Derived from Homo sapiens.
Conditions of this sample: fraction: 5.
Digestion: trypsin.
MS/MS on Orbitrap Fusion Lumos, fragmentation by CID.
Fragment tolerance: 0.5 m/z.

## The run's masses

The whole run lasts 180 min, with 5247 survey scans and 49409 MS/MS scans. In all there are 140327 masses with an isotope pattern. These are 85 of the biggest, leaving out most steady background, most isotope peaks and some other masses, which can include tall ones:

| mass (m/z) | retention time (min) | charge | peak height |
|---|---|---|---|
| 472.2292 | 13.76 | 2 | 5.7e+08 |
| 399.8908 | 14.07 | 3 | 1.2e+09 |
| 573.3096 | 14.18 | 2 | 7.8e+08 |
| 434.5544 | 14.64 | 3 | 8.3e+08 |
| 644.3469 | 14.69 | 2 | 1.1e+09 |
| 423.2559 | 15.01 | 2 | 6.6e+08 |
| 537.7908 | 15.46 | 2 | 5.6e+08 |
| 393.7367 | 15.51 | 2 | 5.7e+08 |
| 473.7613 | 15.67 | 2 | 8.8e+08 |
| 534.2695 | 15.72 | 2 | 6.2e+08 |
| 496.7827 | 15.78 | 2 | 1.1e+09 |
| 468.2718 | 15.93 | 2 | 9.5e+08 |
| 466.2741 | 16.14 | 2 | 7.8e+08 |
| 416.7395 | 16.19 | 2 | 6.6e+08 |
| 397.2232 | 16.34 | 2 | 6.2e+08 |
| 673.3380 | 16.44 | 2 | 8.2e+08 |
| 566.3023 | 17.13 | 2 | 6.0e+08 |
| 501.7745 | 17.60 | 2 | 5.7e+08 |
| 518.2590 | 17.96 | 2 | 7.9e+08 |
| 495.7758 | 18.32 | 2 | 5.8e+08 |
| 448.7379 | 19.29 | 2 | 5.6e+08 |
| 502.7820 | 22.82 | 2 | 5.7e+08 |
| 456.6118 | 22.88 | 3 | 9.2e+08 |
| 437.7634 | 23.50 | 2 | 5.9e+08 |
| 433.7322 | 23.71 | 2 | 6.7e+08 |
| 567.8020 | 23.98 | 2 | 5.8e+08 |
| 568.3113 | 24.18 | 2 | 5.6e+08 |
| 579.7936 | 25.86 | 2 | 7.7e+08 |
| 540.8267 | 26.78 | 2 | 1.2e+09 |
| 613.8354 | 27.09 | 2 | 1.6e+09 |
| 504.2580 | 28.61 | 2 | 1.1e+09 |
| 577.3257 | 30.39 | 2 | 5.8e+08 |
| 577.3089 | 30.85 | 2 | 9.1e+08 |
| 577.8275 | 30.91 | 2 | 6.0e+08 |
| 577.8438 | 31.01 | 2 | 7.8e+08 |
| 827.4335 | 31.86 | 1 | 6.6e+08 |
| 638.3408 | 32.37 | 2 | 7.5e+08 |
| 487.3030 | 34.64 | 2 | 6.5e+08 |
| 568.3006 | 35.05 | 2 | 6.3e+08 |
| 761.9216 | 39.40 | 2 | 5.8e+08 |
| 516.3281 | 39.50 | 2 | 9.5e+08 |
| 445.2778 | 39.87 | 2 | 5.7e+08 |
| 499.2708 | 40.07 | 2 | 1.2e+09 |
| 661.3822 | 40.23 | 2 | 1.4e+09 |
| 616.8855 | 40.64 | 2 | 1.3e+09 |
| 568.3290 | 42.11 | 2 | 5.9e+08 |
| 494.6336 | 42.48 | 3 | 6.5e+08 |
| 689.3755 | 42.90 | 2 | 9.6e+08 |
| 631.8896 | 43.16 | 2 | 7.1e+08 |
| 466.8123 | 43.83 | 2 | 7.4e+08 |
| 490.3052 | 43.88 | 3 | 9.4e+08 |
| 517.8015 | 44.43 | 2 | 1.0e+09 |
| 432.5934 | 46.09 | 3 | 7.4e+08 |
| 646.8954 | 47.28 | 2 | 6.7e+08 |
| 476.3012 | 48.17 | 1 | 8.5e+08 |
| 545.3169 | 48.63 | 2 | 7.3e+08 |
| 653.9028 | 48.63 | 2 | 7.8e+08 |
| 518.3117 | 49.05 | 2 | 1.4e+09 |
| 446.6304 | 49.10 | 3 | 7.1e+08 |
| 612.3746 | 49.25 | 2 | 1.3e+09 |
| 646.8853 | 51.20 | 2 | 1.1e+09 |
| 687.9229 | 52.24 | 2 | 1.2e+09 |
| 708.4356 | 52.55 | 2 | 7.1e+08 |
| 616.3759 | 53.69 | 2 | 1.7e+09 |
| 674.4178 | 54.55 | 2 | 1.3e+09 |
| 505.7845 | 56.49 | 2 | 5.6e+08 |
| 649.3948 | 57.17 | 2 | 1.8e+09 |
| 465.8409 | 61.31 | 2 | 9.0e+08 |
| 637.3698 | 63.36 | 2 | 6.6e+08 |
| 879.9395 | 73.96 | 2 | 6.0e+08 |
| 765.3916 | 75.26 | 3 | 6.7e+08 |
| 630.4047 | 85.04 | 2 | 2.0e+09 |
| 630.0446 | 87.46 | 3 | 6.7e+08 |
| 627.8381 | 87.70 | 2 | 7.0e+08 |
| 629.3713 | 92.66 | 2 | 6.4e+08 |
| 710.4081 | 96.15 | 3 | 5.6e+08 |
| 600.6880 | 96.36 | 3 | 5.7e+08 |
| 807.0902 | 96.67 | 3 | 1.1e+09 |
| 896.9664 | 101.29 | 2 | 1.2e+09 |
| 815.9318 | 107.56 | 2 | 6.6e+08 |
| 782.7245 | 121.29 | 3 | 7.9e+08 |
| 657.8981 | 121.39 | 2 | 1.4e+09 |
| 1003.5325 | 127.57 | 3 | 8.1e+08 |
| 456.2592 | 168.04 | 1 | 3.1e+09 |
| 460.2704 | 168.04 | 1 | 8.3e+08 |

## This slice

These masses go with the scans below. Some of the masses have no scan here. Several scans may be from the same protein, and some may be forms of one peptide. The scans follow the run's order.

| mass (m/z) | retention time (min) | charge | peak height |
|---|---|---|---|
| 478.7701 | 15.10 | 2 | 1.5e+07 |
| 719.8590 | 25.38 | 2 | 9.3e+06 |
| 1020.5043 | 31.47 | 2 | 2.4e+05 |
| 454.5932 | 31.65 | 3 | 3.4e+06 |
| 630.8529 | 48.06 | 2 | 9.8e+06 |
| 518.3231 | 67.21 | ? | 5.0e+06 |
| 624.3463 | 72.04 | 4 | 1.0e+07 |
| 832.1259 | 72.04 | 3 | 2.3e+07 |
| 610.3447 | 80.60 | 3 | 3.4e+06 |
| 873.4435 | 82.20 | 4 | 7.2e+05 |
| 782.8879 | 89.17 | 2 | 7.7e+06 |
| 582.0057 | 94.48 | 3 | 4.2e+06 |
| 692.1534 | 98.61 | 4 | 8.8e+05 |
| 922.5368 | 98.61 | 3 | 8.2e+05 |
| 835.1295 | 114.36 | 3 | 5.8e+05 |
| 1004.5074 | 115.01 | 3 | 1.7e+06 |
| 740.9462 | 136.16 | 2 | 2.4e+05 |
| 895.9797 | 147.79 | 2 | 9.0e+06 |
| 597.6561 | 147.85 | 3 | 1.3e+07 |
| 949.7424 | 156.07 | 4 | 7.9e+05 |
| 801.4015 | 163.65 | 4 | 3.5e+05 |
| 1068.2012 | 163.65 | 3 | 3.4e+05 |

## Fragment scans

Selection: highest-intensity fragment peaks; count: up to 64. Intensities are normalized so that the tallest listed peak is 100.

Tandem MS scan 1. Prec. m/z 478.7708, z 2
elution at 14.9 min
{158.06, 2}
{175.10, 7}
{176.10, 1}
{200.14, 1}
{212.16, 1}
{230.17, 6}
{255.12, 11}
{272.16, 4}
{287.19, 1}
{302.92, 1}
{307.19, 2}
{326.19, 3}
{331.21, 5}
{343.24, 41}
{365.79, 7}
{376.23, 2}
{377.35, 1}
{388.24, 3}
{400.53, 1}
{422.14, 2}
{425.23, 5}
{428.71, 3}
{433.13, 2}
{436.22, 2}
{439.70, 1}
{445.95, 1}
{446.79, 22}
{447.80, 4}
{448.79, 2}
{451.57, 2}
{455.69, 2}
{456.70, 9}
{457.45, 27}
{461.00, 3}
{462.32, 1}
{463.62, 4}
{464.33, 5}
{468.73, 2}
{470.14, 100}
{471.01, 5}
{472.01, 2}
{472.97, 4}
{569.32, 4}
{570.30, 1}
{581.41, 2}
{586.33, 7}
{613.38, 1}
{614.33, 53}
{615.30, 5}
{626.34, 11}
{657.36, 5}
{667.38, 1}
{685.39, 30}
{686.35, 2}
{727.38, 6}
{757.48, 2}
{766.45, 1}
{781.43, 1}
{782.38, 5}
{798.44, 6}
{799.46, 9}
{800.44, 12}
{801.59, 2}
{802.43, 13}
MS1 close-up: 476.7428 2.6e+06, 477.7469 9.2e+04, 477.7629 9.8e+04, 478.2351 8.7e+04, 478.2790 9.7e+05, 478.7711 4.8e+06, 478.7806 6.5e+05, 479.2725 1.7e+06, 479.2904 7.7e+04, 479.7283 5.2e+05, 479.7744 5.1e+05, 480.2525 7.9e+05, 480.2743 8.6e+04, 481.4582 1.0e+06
Peptide call: (tmt)-TGPEAPR (99%)
Source protein: Suppressor of cytokine signaling 2 (SOCS2, O14508)
Assignments:
- y1 +R, 175.10
- y2 +P, 272.16
- y3 +A, 343.24
- y5 +PE, 569.32
- y6 +G, 626.34
- b1 +(tmt)-T, 331.21
- b2 +G, 388.24
- b4 +PE, 614.33
- b5 +A, 685.39
- b6 +P, 782.38
- y2-NH3, 255.12
- y3-NH3, 326.19
- a3, 457.45
- a4, 586.33
- a5, 657.36
- p-H2O²⁺, 470.14
- y5 M+1, 570.30
- b4 M+1, 615.30
- b5 M+1, 686.35

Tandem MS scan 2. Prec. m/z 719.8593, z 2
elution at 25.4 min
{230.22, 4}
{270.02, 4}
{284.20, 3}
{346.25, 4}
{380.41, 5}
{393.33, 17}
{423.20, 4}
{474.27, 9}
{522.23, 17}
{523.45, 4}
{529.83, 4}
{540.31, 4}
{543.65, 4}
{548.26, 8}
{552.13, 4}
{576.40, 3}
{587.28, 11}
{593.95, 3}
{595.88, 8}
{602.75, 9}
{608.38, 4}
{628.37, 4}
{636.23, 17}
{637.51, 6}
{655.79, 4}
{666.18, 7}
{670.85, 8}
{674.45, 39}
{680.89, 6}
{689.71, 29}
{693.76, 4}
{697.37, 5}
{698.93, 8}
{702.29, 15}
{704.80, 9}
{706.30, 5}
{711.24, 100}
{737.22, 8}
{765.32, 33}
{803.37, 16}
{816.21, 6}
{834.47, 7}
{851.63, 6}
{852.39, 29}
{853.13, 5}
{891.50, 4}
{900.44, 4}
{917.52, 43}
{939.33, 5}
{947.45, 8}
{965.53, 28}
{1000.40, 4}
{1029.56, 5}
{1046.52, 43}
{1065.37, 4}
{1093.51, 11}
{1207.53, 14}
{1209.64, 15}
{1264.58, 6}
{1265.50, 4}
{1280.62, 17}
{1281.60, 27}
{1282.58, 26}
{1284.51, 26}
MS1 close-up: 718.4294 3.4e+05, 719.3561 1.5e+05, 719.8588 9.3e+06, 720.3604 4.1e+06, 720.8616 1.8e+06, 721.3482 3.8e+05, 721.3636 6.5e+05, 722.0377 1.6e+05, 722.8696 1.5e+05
Peptide call: (tmt)-YENESLQNGR (99%)
Source protein: Proliferation marker protein Ki-67 (MKI67, P46013)
Assignments:
- y3 +NGR, 346.25
- y4 +Q, 474.27
- y5 +L, 587.28
- y6 +S, 674.45
- y7 +E, 803.37
- y8 +N, 917.52
- y9 +E, 1046.52
- b2 +(tmt)-YE, 522.23
- b3 +N, 636.23
- b4 +E, 765.32
- b5 +S, 852.39
- b6 +L, 965.53
- b7 +Q, 1093.51
- b8 +N, 1207.53
- b9 +G, 1264.58
- y8-NH3, 900.44
- b5-H2O, 834.47
- b6-H2O, 947.45
- a3, 608.38
- b1 or y7-H2O²⁺, 393.33
- p-H2O²⁺, 711.24
- b9 M+1, 1265.50

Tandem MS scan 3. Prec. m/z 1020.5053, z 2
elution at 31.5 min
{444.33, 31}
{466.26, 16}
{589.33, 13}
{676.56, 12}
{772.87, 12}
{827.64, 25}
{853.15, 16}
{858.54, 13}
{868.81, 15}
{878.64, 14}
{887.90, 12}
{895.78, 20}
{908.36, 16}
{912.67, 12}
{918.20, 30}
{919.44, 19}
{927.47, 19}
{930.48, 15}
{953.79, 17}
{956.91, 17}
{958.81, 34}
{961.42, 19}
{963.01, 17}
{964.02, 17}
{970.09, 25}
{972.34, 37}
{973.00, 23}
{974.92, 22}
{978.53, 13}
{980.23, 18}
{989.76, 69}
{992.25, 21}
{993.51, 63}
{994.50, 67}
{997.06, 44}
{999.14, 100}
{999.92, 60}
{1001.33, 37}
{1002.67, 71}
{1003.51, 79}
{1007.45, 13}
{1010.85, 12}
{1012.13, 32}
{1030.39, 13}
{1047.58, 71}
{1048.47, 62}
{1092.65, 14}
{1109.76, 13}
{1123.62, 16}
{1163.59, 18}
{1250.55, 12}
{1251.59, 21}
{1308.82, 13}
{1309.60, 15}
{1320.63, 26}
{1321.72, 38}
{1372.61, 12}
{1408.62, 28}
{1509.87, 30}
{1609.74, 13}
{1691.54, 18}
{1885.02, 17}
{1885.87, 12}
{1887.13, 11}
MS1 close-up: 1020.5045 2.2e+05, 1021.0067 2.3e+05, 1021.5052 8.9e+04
Peptide call: no confident match

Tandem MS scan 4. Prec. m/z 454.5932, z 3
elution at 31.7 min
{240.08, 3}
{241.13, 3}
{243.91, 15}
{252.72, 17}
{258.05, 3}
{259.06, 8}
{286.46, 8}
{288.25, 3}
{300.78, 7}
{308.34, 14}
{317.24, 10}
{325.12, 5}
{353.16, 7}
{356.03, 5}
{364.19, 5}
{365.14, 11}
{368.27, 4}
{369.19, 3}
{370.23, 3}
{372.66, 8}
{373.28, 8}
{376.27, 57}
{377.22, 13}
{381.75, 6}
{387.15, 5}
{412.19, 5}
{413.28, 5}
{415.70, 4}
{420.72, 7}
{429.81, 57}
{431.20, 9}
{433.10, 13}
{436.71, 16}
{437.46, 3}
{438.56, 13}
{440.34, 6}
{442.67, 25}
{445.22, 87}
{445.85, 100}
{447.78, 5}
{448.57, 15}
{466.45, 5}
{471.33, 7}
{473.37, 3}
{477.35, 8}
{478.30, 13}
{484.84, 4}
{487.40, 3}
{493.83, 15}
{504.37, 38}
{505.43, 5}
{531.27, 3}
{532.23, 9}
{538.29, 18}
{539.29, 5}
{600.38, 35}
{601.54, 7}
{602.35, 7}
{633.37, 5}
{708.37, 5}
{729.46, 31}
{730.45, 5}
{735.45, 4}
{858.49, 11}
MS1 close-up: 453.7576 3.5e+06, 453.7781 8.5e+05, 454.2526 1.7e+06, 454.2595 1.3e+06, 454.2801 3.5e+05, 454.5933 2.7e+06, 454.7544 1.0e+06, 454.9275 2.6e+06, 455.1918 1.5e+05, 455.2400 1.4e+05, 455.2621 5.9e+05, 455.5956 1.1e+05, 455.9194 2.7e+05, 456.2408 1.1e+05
Peptide call: (tmt)-LQEEEQK(tmt) (55%); alternatively (tmt)-QLEEEQK(tmt) (25%)
Another sequence also explains some of the peaks.
Assignments (first sequence):
- y1 +K(tmt), 376.27
- y2 +Q, 504.37
- y2²⁺, 252.72
- y3 +E, 633.37
- y3²⁺, 317.24
- y4²⁺ +E, 381.75
- b2 +(tmt)-LQ, 471.33
- b3 +E, 600.38
- b4 +E, 729.46
- b4²⁺, 365.14
- b5 +E, 858.49
- b5²⁺, 429.81
- b6²⁺ +Q, 493.83
- p-H2O³⁺, 448.57
- y1 M+1, 377.22
- y2 M+1, 505.43
- b3 M+1, 601.54
- b4 M+1, 730.45

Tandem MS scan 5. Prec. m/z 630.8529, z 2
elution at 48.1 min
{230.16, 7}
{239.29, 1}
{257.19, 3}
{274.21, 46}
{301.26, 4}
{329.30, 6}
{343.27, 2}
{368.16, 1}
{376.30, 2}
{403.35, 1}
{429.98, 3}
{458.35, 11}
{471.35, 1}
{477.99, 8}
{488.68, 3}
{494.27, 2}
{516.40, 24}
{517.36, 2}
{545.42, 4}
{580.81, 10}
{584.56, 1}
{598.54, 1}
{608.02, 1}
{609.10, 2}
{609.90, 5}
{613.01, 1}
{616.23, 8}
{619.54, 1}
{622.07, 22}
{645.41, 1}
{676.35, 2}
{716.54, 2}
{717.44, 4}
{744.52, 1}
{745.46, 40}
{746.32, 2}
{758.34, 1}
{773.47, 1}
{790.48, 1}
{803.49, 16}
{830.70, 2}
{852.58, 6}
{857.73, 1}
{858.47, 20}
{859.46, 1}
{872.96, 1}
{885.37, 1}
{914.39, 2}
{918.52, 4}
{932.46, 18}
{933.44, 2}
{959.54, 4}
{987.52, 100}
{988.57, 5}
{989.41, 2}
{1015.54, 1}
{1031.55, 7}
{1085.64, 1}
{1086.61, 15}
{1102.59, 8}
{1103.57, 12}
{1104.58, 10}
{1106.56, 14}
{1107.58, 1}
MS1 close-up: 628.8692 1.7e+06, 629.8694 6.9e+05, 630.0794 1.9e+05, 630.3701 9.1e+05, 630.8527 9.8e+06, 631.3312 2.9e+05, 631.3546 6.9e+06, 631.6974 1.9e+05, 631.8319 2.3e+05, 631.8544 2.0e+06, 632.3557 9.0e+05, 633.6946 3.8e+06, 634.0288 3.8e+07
Peptide call: (tmt)-VESAEIEVR (99%)
Source protein: Isoform 3 of GA-binding protein subunit beta-1 (GABPB1, Q06547-3)
Assignments:
- y2 +VR, 274.21
- y4 +IE, 516.40
- y6 +AE, 716.54
- y7 +S, 803.49
- y8 +E, 932.46
- b1 +(tmt)-V, 329.30
- b2 +E, 458.35
- b3 +S, 545.42
- b5 +AE, 745.46
- b6 +I, 858.47
- b7 +E, 987.52
- b8 +V, 1086.61
- y2-NH3, 257.19
- a1, 301.26
- a5, 717.44
- a7, 959.54
- p-H2O²⁺, 622.07
- b5 M+1, 746.32
- b6 M+1, 859.46
- y8 M+1, 933.44
- b7 M+1, 988.57

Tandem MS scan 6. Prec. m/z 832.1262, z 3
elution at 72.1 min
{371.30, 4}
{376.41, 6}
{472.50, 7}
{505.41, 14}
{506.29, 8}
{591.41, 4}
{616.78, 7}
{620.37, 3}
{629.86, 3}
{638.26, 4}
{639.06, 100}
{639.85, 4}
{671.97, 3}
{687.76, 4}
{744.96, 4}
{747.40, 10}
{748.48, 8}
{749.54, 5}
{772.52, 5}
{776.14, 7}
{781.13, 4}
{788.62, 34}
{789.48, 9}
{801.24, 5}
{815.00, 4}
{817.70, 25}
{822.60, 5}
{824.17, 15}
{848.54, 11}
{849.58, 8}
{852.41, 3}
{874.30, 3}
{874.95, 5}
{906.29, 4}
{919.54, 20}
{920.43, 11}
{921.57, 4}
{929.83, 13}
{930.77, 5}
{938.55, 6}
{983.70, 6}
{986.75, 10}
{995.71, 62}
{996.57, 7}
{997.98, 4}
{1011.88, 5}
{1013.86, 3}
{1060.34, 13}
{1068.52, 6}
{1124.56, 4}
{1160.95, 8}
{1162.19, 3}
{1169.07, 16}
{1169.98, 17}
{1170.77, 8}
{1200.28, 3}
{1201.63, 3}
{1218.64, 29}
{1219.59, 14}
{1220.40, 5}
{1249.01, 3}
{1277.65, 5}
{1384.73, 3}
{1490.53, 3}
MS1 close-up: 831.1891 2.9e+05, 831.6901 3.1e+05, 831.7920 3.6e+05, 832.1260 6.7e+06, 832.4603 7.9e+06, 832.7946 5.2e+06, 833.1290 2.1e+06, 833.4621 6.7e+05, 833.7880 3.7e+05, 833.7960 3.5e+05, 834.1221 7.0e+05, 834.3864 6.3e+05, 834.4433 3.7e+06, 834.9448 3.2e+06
Peptide call: (tmt)-ELFQTPGTDK(tmt)PTTDEK(tmt) (99%)
Source protein: Proliferation marker protein Ki-67 (MKI67, P46013)
Assignments:
- y1 +K(tmt), 376.41
- y2 +E, 505.41
- y3 +D, 620.37
- y5 +TT, 822.60
- y6 +P, 919.54
- y7²⁺ +K(tmt), 639.06
- y11²⁺, 824.17
- b4, 747.40
- b5 +T, 848.54
- b9, 1218.64
- b10²⁺ +K(tmt), 788.62
- b14²⁺, 995.71
- b15²⁺ +E, 1060.34
- y11-H2O²⁺, 815.00
- b9-NH3, 1201.63
- b14-H2O²⁺, 986.75
- a3, 591.41
- y6 M+1, 920.43
- b9 M+1, 1219.59

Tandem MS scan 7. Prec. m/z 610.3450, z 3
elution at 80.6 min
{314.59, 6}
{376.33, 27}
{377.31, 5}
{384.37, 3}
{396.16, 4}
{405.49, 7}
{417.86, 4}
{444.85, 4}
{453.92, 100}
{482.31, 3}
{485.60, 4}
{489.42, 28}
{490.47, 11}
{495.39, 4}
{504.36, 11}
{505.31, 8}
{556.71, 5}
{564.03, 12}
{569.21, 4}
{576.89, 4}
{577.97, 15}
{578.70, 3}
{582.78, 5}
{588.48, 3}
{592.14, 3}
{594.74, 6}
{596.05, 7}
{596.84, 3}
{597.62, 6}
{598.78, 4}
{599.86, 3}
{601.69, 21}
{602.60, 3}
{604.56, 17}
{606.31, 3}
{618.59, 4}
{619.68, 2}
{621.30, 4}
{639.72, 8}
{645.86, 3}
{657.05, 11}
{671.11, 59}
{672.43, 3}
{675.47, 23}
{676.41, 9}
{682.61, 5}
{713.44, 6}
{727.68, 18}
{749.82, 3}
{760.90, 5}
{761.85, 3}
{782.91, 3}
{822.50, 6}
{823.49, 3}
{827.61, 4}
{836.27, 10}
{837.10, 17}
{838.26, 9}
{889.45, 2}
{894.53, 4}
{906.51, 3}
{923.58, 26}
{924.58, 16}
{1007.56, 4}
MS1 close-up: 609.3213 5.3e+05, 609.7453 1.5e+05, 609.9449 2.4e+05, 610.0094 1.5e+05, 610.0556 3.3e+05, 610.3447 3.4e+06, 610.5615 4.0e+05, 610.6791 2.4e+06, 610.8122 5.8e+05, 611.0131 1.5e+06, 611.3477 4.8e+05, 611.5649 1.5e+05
Peptide call: (tmt)-RIEYDTFGELK(tmt) (99%)
Source protein: Fumarate hydratase, mitochondrial (FH, P07954)
Assignments:
- y1 +K(tmt), 376.33
- y2 +L, 489.42
- y3 +E, 618.59
- y4 +G, 675.47
- y5 +F, 822.50
- y6 +T, 923.58
- y8²⁺ +YD, 601.69
- b5, 906.51
- b5²⁺, 453.92
- b6 +T, 1007.56
- b6²⁺, 504.36
- b7²⁺ +F, 577.97
- b9²⁺ +GE, 671.11
- b10²⁺ +L, 727.68
- y9-H2O²⁺, 657.05
- p-H2O³⁺, 604.56
- y1 M+1, 377.31
- y2 M+1, 490.47
- y4 M+1, 676.41
- y5 M+1, 823.49
- y6 M+1, 924.58

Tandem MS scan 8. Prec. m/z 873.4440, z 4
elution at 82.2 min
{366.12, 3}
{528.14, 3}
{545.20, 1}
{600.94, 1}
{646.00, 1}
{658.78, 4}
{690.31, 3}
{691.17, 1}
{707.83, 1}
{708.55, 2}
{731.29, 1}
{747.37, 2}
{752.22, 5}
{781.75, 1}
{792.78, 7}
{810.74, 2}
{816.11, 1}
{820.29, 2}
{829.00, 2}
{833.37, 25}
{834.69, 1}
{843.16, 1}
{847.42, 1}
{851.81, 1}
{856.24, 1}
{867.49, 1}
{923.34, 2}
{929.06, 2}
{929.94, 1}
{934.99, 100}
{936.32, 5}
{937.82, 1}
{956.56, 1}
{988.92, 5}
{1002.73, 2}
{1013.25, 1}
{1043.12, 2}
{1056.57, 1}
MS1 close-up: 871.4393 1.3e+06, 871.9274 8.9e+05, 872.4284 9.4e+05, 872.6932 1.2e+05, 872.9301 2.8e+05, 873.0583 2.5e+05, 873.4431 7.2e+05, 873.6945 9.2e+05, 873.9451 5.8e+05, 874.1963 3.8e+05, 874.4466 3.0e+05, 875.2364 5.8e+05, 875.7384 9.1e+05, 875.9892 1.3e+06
Peptide call: no peptide assigned

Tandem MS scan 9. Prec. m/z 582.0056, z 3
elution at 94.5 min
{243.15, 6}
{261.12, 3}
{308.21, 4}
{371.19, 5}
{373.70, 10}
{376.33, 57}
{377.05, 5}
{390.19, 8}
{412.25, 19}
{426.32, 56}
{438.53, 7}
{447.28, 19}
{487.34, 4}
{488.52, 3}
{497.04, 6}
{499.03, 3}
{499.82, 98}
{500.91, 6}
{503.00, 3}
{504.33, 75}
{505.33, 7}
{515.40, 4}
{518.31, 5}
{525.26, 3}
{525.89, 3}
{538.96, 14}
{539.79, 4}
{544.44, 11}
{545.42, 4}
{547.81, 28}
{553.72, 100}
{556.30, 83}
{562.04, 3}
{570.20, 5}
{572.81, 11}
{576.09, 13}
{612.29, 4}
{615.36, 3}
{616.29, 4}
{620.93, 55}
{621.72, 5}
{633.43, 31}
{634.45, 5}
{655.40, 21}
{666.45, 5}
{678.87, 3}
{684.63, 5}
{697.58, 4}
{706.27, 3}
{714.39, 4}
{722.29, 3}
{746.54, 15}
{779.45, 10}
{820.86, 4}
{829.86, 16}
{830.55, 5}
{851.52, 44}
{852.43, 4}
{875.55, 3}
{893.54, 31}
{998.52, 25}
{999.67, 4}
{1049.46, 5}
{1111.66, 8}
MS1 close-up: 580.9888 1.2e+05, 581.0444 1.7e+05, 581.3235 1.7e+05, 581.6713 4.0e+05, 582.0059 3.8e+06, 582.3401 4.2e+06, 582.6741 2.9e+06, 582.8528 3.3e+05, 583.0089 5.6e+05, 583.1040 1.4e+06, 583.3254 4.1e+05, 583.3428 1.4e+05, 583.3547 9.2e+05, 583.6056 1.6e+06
Peptide call: (tmt)-DVPNPVFLEQK(tmt) (99%)
Source protein: Lanosterol 14-alpha demethylase (CYP51A1, Q16850)
Assignments:
- y1 +K(tmt), 376.33
- y2 +Q, 504.33
- y3 +E, 633.43
- y4 +L, 746.54
- y4²⁺, 373.70
- y5 +F, 893.54
- y5²⁺, 447.28
- y6²⁺ +V, 497.04
- b4, 655.40
- b6 +PV, 851.52
- b7 +F, 998.52
- b7²⁺, 499.82
- b8 +L, 1111.66
- b8²⁺, 556.30
- b9²⁺ +E, 620.93
- y2-NH3, 487.34
- y3-H2O, 615.36
- y5-H2O, 875.55
- b6²⁺ or b2-H2O, 426.32
- b8-H2O²⁺ or b8-NH3²⁺, 547.81
- p-H2O³⁺, 576.09
- y2 M+1, 505.33
- y3 M+1, 634.45
- b6 M+1, 852.43
- b7 M+1, 999.67

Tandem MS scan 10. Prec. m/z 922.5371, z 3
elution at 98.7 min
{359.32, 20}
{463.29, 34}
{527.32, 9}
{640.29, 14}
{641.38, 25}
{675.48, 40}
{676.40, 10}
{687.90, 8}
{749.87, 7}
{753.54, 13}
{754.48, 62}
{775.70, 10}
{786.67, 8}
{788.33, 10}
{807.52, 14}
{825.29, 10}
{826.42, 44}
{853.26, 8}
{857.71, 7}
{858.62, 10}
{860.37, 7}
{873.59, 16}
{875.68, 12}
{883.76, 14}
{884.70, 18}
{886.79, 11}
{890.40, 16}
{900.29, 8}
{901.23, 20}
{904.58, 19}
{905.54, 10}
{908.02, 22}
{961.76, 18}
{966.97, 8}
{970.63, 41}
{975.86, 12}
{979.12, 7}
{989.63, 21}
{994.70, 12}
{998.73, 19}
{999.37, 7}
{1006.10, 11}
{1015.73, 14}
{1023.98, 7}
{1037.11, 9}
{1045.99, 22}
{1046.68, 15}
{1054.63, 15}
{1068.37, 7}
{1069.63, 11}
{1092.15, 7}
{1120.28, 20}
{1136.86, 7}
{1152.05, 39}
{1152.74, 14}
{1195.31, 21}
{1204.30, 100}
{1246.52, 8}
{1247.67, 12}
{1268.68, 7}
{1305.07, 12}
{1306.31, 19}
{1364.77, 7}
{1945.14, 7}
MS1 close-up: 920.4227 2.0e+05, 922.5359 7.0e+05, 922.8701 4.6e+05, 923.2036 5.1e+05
Peptide call: (tmt)-EPAPLPSRPQVPTPAPLLPDSK(tmt) (99%)
Source protein: Max-binding protein MNT (MNT, Q99583)
Assignments:
- y2 +SK(tmt), 463.29
- y4 +PD, 675.48
- y7 +PLL, 998.73
- y8 +A, 1069.63
- y11 +PTP, 1364.77
- y16²⁺, 966.97
- y19²⁺ +PLP, 1120.28
- y21²⁺ +PA, 1204.30
- b1 +(tmt)-E, 359.32
- b3 +PA, 527.32
- b12²⁺, 749.87
- b15²⁺ +TPA, 884.70
- b17²⁺ +PL, 989.63
- b18²⁺ +L, 1045.99
- b20²⁺ +PD, 1152.05
- y21-H2O²⁺, 1195.31
- b7-NH3, 904.58
- b15-H2O²⁺, 875.68
- b18-H2O²⁺, 1037.11
- y4 M+1, 676.40
- b7-NH3 M+1, 905.54

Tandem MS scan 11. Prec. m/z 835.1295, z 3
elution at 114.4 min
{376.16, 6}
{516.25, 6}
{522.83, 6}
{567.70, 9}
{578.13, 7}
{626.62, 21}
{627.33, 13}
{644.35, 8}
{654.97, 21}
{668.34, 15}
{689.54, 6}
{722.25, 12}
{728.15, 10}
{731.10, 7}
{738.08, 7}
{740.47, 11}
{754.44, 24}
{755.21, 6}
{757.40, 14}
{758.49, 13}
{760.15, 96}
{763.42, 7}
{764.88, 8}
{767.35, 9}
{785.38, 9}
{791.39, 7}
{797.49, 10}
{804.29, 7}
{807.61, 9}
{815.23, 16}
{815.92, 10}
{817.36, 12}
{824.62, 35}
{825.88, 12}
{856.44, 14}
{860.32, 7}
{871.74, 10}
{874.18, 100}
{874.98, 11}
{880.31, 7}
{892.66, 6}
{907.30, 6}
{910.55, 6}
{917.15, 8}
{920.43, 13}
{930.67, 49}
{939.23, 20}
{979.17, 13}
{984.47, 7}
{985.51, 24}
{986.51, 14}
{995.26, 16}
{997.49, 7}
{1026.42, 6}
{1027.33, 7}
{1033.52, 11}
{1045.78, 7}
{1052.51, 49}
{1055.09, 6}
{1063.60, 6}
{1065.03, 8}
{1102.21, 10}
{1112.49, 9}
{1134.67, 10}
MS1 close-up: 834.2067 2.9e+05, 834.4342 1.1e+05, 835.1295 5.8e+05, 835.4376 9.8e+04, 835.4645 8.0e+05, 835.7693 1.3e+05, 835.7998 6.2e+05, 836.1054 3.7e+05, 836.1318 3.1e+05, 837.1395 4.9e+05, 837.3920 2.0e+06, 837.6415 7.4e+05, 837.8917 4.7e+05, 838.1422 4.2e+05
Peptide call: MGLVDQLVEPLGPGLK(tmt)PPEER (99%)
Source protein: Trifunctional enzyme subunit alpha, mitochondrial (HADHA, P40939)
Assignments:
- y5, 627.33
- y6 +K(tmt), 984.47
- y10²⁺, 654.97
- y12²⁺ +PL, 760.15
- y13²⁺ +E, 824.62
- y14²⁺ +V, 874.18
- y15²⁺ +L, 930.67
- y17²⁺ +DQ, 1052.51
- b5, 516.25
- b6 +Q, 644.35
- b7 +L, 757.40
- b8 +V, 856.44
- b9 +E, 985.51
- b16²⁺, 939.23
- b7-NH3, 740.47
- b9 M+1, 986.51

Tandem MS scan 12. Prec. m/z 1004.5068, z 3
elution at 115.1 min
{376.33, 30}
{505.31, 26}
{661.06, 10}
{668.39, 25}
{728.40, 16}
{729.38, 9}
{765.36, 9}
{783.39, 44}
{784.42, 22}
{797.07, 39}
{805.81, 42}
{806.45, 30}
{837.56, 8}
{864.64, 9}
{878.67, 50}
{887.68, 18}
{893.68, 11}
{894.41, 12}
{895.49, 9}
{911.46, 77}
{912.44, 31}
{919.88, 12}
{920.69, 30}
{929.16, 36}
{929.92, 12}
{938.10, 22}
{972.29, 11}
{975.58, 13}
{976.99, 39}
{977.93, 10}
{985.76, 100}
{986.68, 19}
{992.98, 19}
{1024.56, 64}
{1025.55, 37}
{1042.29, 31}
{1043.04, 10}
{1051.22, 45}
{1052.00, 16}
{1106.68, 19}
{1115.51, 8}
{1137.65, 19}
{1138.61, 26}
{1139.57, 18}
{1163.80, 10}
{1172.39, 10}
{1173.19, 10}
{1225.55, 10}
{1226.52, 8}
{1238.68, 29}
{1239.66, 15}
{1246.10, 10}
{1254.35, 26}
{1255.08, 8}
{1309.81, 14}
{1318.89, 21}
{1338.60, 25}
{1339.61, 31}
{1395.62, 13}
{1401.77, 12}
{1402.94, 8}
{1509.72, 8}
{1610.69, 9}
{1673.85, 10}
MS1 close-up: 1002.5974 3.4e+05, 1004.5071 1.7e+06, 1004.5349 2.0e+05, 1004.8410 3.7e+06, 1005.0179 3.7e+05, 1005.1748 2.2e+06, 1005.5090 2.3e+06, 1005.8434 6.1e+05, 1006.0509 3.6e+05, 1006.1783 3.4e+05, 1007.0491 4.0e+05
Peptide call: (tmt)-AVEAQSC(cam)YSLGNTYTLLQDYEK(tmt) (99%)
Source protein: G-protein-signaling modulator 2 (GPSM2, P81274)
Assignments:
- y1 +K(tmt), 376.33
- y2 +E, 505.31
- y3 +Y, 668.39
- y4 +D, 783.39
- y5 +Q, 911.46
- y6 +L, 1024.56
- y7 +L, 1137.65
- y8 +T, 1238.68
- y9 +Y, 1401.77
- y12 +GNT, 1673.85
- y12²⁺, 837.56
- b5, 728.40
- b7 +SC(cam), 975.58
- b8 +Y, 1138.61
- b9 +S, 1225.55
- b10 +L, 1338.60
- b11 +G, 1395.62
- b12 +N, 1509.72
- b13 +T, 1610.69
- b13²⁺, 805.81
- b14²⁺ +Y, 887.68
- b15²⁺ +T, 938.10
- b17²⁺ +LL, 1051.22
- b18²⁺ +Q, 1115.51
- b20²⁺ +DY, 1254.35
- b21²⁺ +E, 1318.89
- y4-H2O, 765.36
- b13-H2O²⁺, 797.07
- b14-H2O²⁺, 878.67
- b16-H2O²⁺, 985.76
- b17-H2O²⁺, 1042.29
- b19-H2O²⁺, 1163.80
- b21-H2O²⁺, 1309.81
- y5-NH3 or y13²⁺, 894.41
- b5 M+1, 729.38
- y4 M+1, 784.42
- y5 M+1, 912.44
- y6 M+1, 1025.55
- b8 M+1, 1139.57
- b9 M+1, 1226.52
- y8 M+1, 1239.66
- y9 M+1, 1402.94

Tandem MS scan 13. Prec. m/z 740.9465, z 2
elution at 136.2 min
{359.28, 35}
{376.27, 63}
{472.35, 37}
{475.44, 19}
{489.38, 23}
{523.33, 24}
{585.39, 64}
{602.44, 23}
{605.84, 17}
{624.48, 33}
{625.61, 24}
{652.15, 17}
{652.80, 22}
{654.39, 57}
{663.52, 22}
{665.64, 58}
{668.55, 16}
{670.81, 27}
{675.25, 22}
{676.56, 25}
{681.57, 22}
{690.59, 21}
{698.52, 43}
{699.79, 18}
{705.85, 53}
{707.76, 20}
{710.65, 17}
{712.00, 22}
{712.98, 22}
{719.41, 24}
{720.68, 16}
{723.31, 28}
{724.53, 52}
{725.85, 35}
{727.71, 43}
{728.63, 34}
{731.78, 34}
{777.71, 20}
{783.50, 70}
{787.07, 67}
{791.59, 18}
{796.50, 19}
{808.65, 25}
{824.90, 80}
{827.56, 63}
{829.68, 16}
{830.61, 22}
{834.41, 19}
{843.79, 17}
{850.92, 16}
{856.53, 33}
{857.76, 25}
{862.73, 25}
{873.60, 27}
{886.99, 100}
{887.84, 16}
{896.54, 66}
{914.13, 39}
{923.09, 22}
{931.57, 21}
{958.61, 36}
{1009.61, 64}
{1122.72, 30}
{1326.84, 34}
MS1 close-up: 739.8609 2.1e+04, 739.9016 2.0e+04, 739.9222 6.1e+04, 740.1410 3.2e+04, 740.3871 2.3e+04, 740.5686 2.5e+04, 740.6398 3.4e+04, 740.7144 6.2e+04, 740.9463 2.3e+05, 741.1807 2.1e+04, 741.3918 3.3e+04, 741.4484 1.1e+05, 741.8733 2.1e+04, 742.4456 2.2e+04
Peptide call: (tmt)-EILLEMFK(tmt) (99%)
Source protein: Threonine--tRNA ligase 2, cytoplasmic (TARS3, A2RTX5)
Assignments:
- y1 +K(tmt), 376.27
- y2 +F, 523.33
- y3 +M, 654.39
- y4 +E, 783.50
- y5 +L, 896.54
- y6 +L, 1009.61
- y7 +I, 1122.72
- b1 +(tmt)-E, 359.28
- b2 +I, 472.35
- b3 +L, 585.39
- b4 +L, 698.52
- b5 +E, 827.56
- b6 +M, 958.61
- p-H2O²⁺, 731.78

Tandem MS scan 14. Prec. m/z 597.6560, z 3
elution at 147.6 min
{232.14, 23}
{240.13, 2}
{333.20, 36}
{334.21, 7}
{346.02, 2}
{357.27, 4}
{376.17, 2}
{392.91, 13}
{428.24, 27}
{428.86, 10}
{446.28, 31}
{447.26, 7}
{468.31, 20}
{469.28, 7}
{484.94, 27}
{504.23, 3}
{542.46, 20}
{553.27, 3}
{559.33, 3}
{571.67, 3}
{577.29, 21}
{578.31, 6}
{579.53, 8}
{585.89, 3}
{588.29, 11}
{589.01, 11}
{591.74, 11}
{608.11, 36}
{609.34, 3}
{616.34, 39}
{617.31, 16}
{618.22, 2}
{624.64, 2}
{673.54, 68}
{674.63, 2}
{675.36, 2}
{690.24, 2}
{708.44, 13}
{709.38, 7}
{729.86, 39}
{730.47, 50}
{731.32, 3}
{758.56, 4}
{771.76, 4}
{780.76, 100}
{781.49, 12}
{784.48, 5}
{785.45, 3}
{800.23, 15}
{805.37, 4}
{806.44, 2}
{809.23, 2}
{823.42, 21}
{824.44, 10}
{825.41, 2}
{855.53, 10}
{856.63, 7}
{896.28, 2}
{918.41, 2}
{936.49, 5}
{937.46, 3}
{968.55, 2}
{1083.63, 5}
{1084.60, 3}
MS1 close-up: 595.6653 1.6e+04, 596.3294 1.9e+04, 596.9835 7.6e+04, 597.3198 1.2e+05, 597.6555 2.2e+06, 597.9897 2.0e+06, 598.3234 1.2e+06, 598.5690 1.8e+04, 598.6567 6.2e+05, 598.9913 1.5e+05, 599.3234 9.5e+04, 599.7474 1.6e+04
Peptide call: (tmt)-MVGVPAALDMMLTGR (99%)
Source protein: Trifunctional enzyme subunit alpha, mitochondrial (HADHA, P40939)
Assignments:
- y2 +GR, 232.14
- y3 +T, 333.20
- y4 +L, 446.28
- y5 +M, 577.29
- y6 +M, 708.44
- y7 +D, 823.42
- y8 +L, 936.49
- y9²⁺ +A, 504.23
- y11²⁺ +PA, 588.29
- b4, 616.34
- b6 +PA, 784.48
- b6²⁺, 392.91
- b7 +A, 855.53
- b8 +L, 968.55
- b8²⁺, 484.94
- b9 +D, 1083.63
- b9²⁺, 542.46
- b10²⁺ +M, 608.11
- b11²⁺ +M, 673.54
- b12²⁺ +L, 729.86
- b13²⁺ +T, 780.76
- y5-H2O, 559.33
- y7-H2O, 805.37
- b7²⁺ or y4-H2O, 428.24
- p-H2O³⁺, 591.74
- y4 M+1, 447.26
- y5 M+1, 578.31
- b4 M+1, 617.31
- y6 M+1, 709.38
- b6 M+1, 785.45
- y7-H2O M+1, 806.44
- y7 M+1, 824.44
- b7 M+1, 856.63
- y8 M+1, 937.46
- b9 M+1, 1084.60

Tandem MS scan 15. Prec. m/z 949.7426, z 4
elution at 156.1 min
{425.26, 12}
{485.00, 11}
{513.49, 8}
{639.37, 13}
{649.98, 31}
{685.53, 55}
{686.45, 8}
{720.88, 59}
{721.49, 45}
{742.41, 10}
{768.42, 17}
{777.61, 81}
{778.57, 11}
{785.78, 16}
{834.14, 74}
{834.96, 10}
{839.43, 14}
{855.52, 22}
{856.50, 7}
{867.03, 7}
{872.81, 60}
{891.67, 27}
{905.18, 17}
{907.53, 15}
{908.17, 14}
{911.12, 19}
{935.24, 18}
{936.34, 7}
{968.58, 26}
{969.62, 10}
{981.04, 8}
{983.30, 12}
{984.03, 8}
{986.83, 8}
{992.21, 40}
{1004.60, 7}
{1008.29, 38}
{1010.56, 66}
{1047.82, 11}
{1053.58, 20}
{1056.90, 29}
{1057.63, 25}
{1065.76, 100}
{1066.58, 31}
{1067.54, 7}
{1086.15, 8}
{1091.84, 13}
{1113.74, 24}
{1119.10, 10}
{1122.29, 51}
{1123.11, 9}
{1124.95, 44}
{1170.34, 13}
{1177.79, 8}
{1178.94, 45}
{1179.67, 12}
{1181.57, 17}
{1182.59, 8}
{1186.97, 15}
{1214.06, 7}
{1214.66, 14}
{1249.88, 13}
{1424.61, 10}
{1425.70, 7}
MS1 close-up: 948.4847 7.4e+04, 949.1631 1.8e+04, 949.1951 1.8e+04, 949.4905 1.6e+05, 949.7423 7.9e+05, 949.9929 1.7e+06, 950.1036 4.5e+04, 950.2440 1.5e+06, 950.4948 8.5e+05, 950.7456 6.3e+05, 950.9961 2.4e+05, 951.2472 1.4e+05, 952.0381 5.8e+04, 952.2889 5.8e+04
Peptide call: (tmt)-TFTYLLGSDAAALLFNSK(tmt)NEDLNAEDVYSR (99%)
Source protein: Lanosterol 14-alpha demethylase (CYP51A1, Q16850)
Assignments:
- y3 +YSR, 425.26
- y5 +DV, 639.37
- y6 +E, 768.42
- y7 +A, 839.43
- y10 +DLN, 1181.57
- y12 +NE, 1424.61
- y13²⁺ +K(tmt), 891.67
- y14²⁺ +S, 935.24
- y15²⁺ +N, 992.21
- y16²⁺ +F, 1065.76
- y17²⁺ +L, 1122.29
- y18²⁺ +L, 1178.94
- y19²⁺ +A, 1214.06
- y20²⁺ +A, 1249.88
- b4, 742.41
- b5 +L, 855.52
- b6 +L, 968.58
- b6²⁺, 485.00
- b7²⁺ +G, 513.49
- b11²⁺, 685.53
- b13²⁺ +AL, 777.61
- b15²⁺ +LF, 907.53
- b17²⁺ +NS, 1008.29
- b18²⁺ +K(tmt), 1186.97
- b18-H2O²⁺, 1177.79
- b5 M+1, 856.50
- b6 M+1, 969.62
- y10 M+1, 1182.59
- y12 M+1, 1425.70

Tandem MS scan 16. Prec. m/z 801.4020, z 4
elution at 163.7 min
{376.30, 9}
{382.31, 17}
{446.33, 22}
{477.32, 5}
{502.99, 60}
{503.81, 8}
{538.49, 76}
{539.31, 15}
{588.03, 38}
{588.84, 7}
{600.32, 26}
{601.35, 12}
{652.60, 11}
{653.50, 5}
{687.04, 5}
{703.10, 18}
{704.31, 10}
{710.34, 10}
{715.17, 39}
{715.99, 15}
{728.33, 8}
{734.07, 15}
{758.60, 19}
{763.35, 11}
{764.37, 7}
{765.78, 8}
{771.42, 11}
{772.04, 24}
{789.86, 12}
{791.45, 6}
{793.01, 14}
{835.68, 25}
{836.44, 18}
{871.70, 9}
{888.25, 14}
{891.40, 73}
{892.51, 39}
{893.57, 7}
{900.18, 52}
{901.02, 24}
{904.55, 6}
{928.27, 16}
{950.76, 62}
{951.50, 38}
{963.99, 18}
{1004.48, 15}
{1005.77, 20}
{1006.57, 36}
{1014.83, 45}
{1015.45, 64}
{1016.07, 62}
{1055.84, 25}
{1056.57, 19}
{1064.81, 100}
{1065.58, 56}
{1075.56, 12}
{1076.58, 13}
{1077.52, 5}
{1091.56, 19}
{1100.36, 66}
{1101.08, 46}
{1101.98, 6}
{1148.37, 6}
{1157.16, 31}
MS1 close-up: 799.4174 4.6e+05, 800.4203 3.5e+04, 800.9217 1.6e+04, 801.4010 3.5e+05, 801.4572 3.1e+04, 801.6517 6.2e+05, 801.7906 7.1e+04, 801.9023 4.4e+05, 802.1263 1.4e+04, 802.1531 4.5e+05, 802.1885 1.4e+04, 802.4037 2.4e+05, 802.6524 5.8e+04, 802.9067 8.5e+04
Peptide call: (tmt)-LEAGYQIAVETEQIGQEMLENLSHDR (90%)
Source protein: Vesicle transport through interaction with t-SNAREs homolog 1A (VTI1A, Q96AJ9)
Assignments:
- y14²⁺, 835.68
- y15²⁺ +E, 900.18
- y16²⁺ +T, 950.76
- y17²⁺ +E, 1015.45
- y18²⁺ +V, 1064.81
- y18³⁺, 710.34
- y19²⁺ +A, 1100.36
- b4, 600.32
- b5 +Y, 763.35
- b6 +Q, 891.40
- b7 +I, 1004.48
- b8 +A, 1075.56
- b14²⁺, 888.25
- y13²⁺ or y20³⁺, 771.42
- b4 M+1, 601.35
- b5 M+1, 764.37
- b6 M+1, 892.51

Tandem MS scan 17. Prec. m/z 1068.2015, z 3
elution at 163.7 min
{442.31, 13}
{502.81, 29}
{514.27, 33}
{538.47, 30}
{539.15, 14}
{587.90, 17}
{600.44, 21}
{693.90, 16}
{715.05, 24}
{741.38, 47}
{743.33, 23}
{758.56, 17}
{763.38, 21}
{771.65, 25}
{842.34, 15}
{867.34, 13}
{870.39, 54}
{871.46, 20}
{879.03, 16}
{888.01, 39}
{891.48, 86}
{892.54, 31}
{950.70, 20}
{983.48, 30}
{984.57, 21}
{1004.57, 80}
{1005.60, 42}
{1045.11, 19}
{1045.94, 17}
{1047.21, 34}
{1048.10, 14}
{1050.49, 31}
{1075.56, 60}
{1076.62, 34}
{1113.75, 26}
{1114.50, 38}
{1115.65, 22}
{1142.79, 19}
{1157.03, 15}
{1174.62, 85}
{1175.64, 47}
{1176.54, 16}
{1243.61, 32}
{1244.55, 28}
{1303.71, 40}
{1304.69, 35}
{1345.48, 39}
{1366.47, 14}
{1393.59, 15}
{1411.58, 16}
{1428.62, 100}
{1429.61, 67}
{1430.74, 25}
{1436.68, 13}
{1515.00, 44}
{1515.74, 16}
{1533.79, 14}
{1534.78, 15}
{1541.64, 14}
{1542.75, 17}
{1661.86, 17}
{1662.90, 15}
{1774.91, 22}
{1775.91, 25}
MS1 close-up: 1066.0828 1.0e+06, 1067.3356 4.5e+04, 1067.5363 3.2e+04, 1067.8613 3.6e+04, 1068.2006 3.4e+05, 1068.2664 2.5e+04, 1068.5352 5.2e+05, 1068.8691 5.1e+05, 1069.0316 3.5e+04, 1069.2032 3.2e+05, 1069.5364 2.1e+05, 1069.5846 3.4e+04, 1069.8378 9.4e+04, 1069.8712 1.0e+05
The same neutral mass as scan 16, at another charge and at about the same time. The peaks in common include that scan's b5, b6, b7, b8, b14²⁺ and y16²⁺.
Peptide call: (tmt)-LEAGYQIAVETEQIGQEMLENLSHDR (99%)
Source protein: Vesicle transport through interaction with t-SNAREs homolog 1A (VTI1A, Q96AJ9)
Assignments:
- y4, 514.27
- y6 +NL, 741.38
- y7 +E, 870.39
- y8 +L, 983.48
- y9 +M, 1114.50
- y10 +E, 1243.61
- y12 +GQ, 1428.62
- y12²⁺, 715.05
- y13 +I, 1541.64
- y16²⁺ +TEQ, 950.70
- y20²⁺, 1157.03
- y24²⁺, 1366.47
- b5, 763.38
- b6 +Q, 891.48
- b7 +I, 1004.57
- b7²⁺, 502.81
- b8 +A, 1075.56
- b8²⁺, 538.47
- b9 +V, 1174.62
- b9²⁺, 587.90
- b10 +E, 1303.71
- b12 +TE, 1533.79
- b13 +Q, 1661.86
- b14 +I, 1774.91
- b14²⁺, 888.01
- b17²⁺ +GQE, 1045.11
- b22²⁺, 1345.48
- b25²⁺ +SHD, 1515.00
- y12-NH3, 1411.58
- b12-H2O, 1515.74
- b14-H2O²⁺, 879.03
- b4 or y15³⁺, 600.44
- y13²⁺ or y20³⁺, 771.65
- y7 M+1, 871.46
- b6 M+1, 892.54
- y8 M+1, 984.57
- b7 M+1, 1005.60
- b8 M+1, 1076.62
- y9 M+1, 1115.65
- b9 M+1, 1175.64
- y10 M+1, 1244.55
- b10 M+1, 1304.69
- y12 M+1, 1429.61
- b12 M+1, 1534.78
- b13 M+1, 1662.90
- b14 M+1, 1775.91

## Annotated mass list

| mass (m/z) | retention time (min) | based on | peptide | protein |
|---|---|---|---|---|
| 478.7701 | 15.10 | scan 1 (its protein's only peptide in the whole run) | (tmt)-TGPEAPR | SOCS2 (rests on one peptide) |
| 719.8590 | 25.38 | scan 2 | (tmt)-YENESLQNGR | MKI67 |
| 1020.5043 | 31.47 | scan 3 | unlabelled | - |
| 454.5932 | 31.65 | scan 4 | (tmt)-LQEEEQK(tmt) (uncertain) | - |
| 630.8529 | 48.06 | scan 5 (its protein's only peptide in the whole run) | (tmt)-VESAEIEVR | GABPB1 (rests on one peptide) |
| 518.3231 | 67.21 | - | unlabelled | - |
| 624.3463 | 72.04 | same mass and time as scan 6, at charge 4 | (tmt)-ELFQTPGTDK(tmt)PTTDEK(tmt) | MKI67 |
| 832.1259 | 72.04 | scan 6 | (tmt)-ELFQTPGTDK(tmt)PTTDEK(tmt) | MKI67 |
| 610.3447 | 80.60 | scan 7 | (tmt)-RIEYDTFGELK(tmt) | FH |
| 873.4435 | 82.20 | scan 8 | unlabelled | - |
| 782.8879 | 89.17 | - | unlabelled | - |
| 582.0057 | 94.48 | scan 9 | (tmt)-DVPNPVFLEQK(tmt) | CYP51A1 |
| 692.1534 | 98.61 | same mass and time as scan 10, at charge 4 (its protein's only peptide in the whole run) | (tmt)-EPAPLPSRPQVPTPAPLLPDSK(tmt) | MNT (rests on one peptide) |
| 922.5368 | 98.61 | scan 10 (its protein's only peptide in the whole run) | (tmt)-EPAPLPSRPQVPTPAPLLPDSK(tmt) | MNT (rests on one peptide) |
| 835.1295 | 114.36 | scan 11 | MGLVDQLVEPLGPGLK(tmt)PPEER | HADHA |
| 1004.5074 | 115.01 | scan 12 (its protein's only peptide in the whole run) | (tmt)-AVEAQSC(cam)YSLGNTYTLLQDYEK(tmt) | GPSM2 (rests on one peptide) |
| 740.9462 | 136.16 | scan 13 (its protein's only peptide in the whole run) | (tmt)-EILLEMFK(tmt) | TARS3 (rests on one peptide) |
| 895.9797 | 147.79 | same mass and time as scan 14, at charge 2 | (tmt)-MVGVPAALDMMLTGR | HADHA |
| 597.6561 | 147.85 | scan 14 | (tmt)-MVGVPAALDMMLTGR | HADHA |
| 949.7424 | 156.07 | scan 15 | (tmt)-TFTYLLGSDAAALLFNSK(tmt)NEDLNAEDVYSR | CYP51A1 |
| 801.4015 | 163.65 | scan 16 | (tmt)-LEAGYQIAVETEQIGQEMLENLSHDR | VTI1A |
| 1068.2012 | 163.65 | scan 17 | (tmt)-LEAGYQIAVETEQIGQEMLENLSHDR | VTI1A |

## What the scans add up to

- Scans 2 and 6: 2 peptides of Proliferation marker protein Ki-67 (MKI67, P46013). These scans cover residues 97-106 and 2321-2336 of its 3256 residues.
- Scans 9 and 15: 2 peptides of Lanosterol 14-alpha demethylase (CYP51A1, Q16850). These scans cover residues 110-139 and 152-162 of its 509 residues.
- Scans 11 and 14: 2 peptides of Trifunctional enzyme subunit alpha, mitochondrial (HADHA, P40939). These scans cover residues 191-205 and 215-235 of its 763 residues.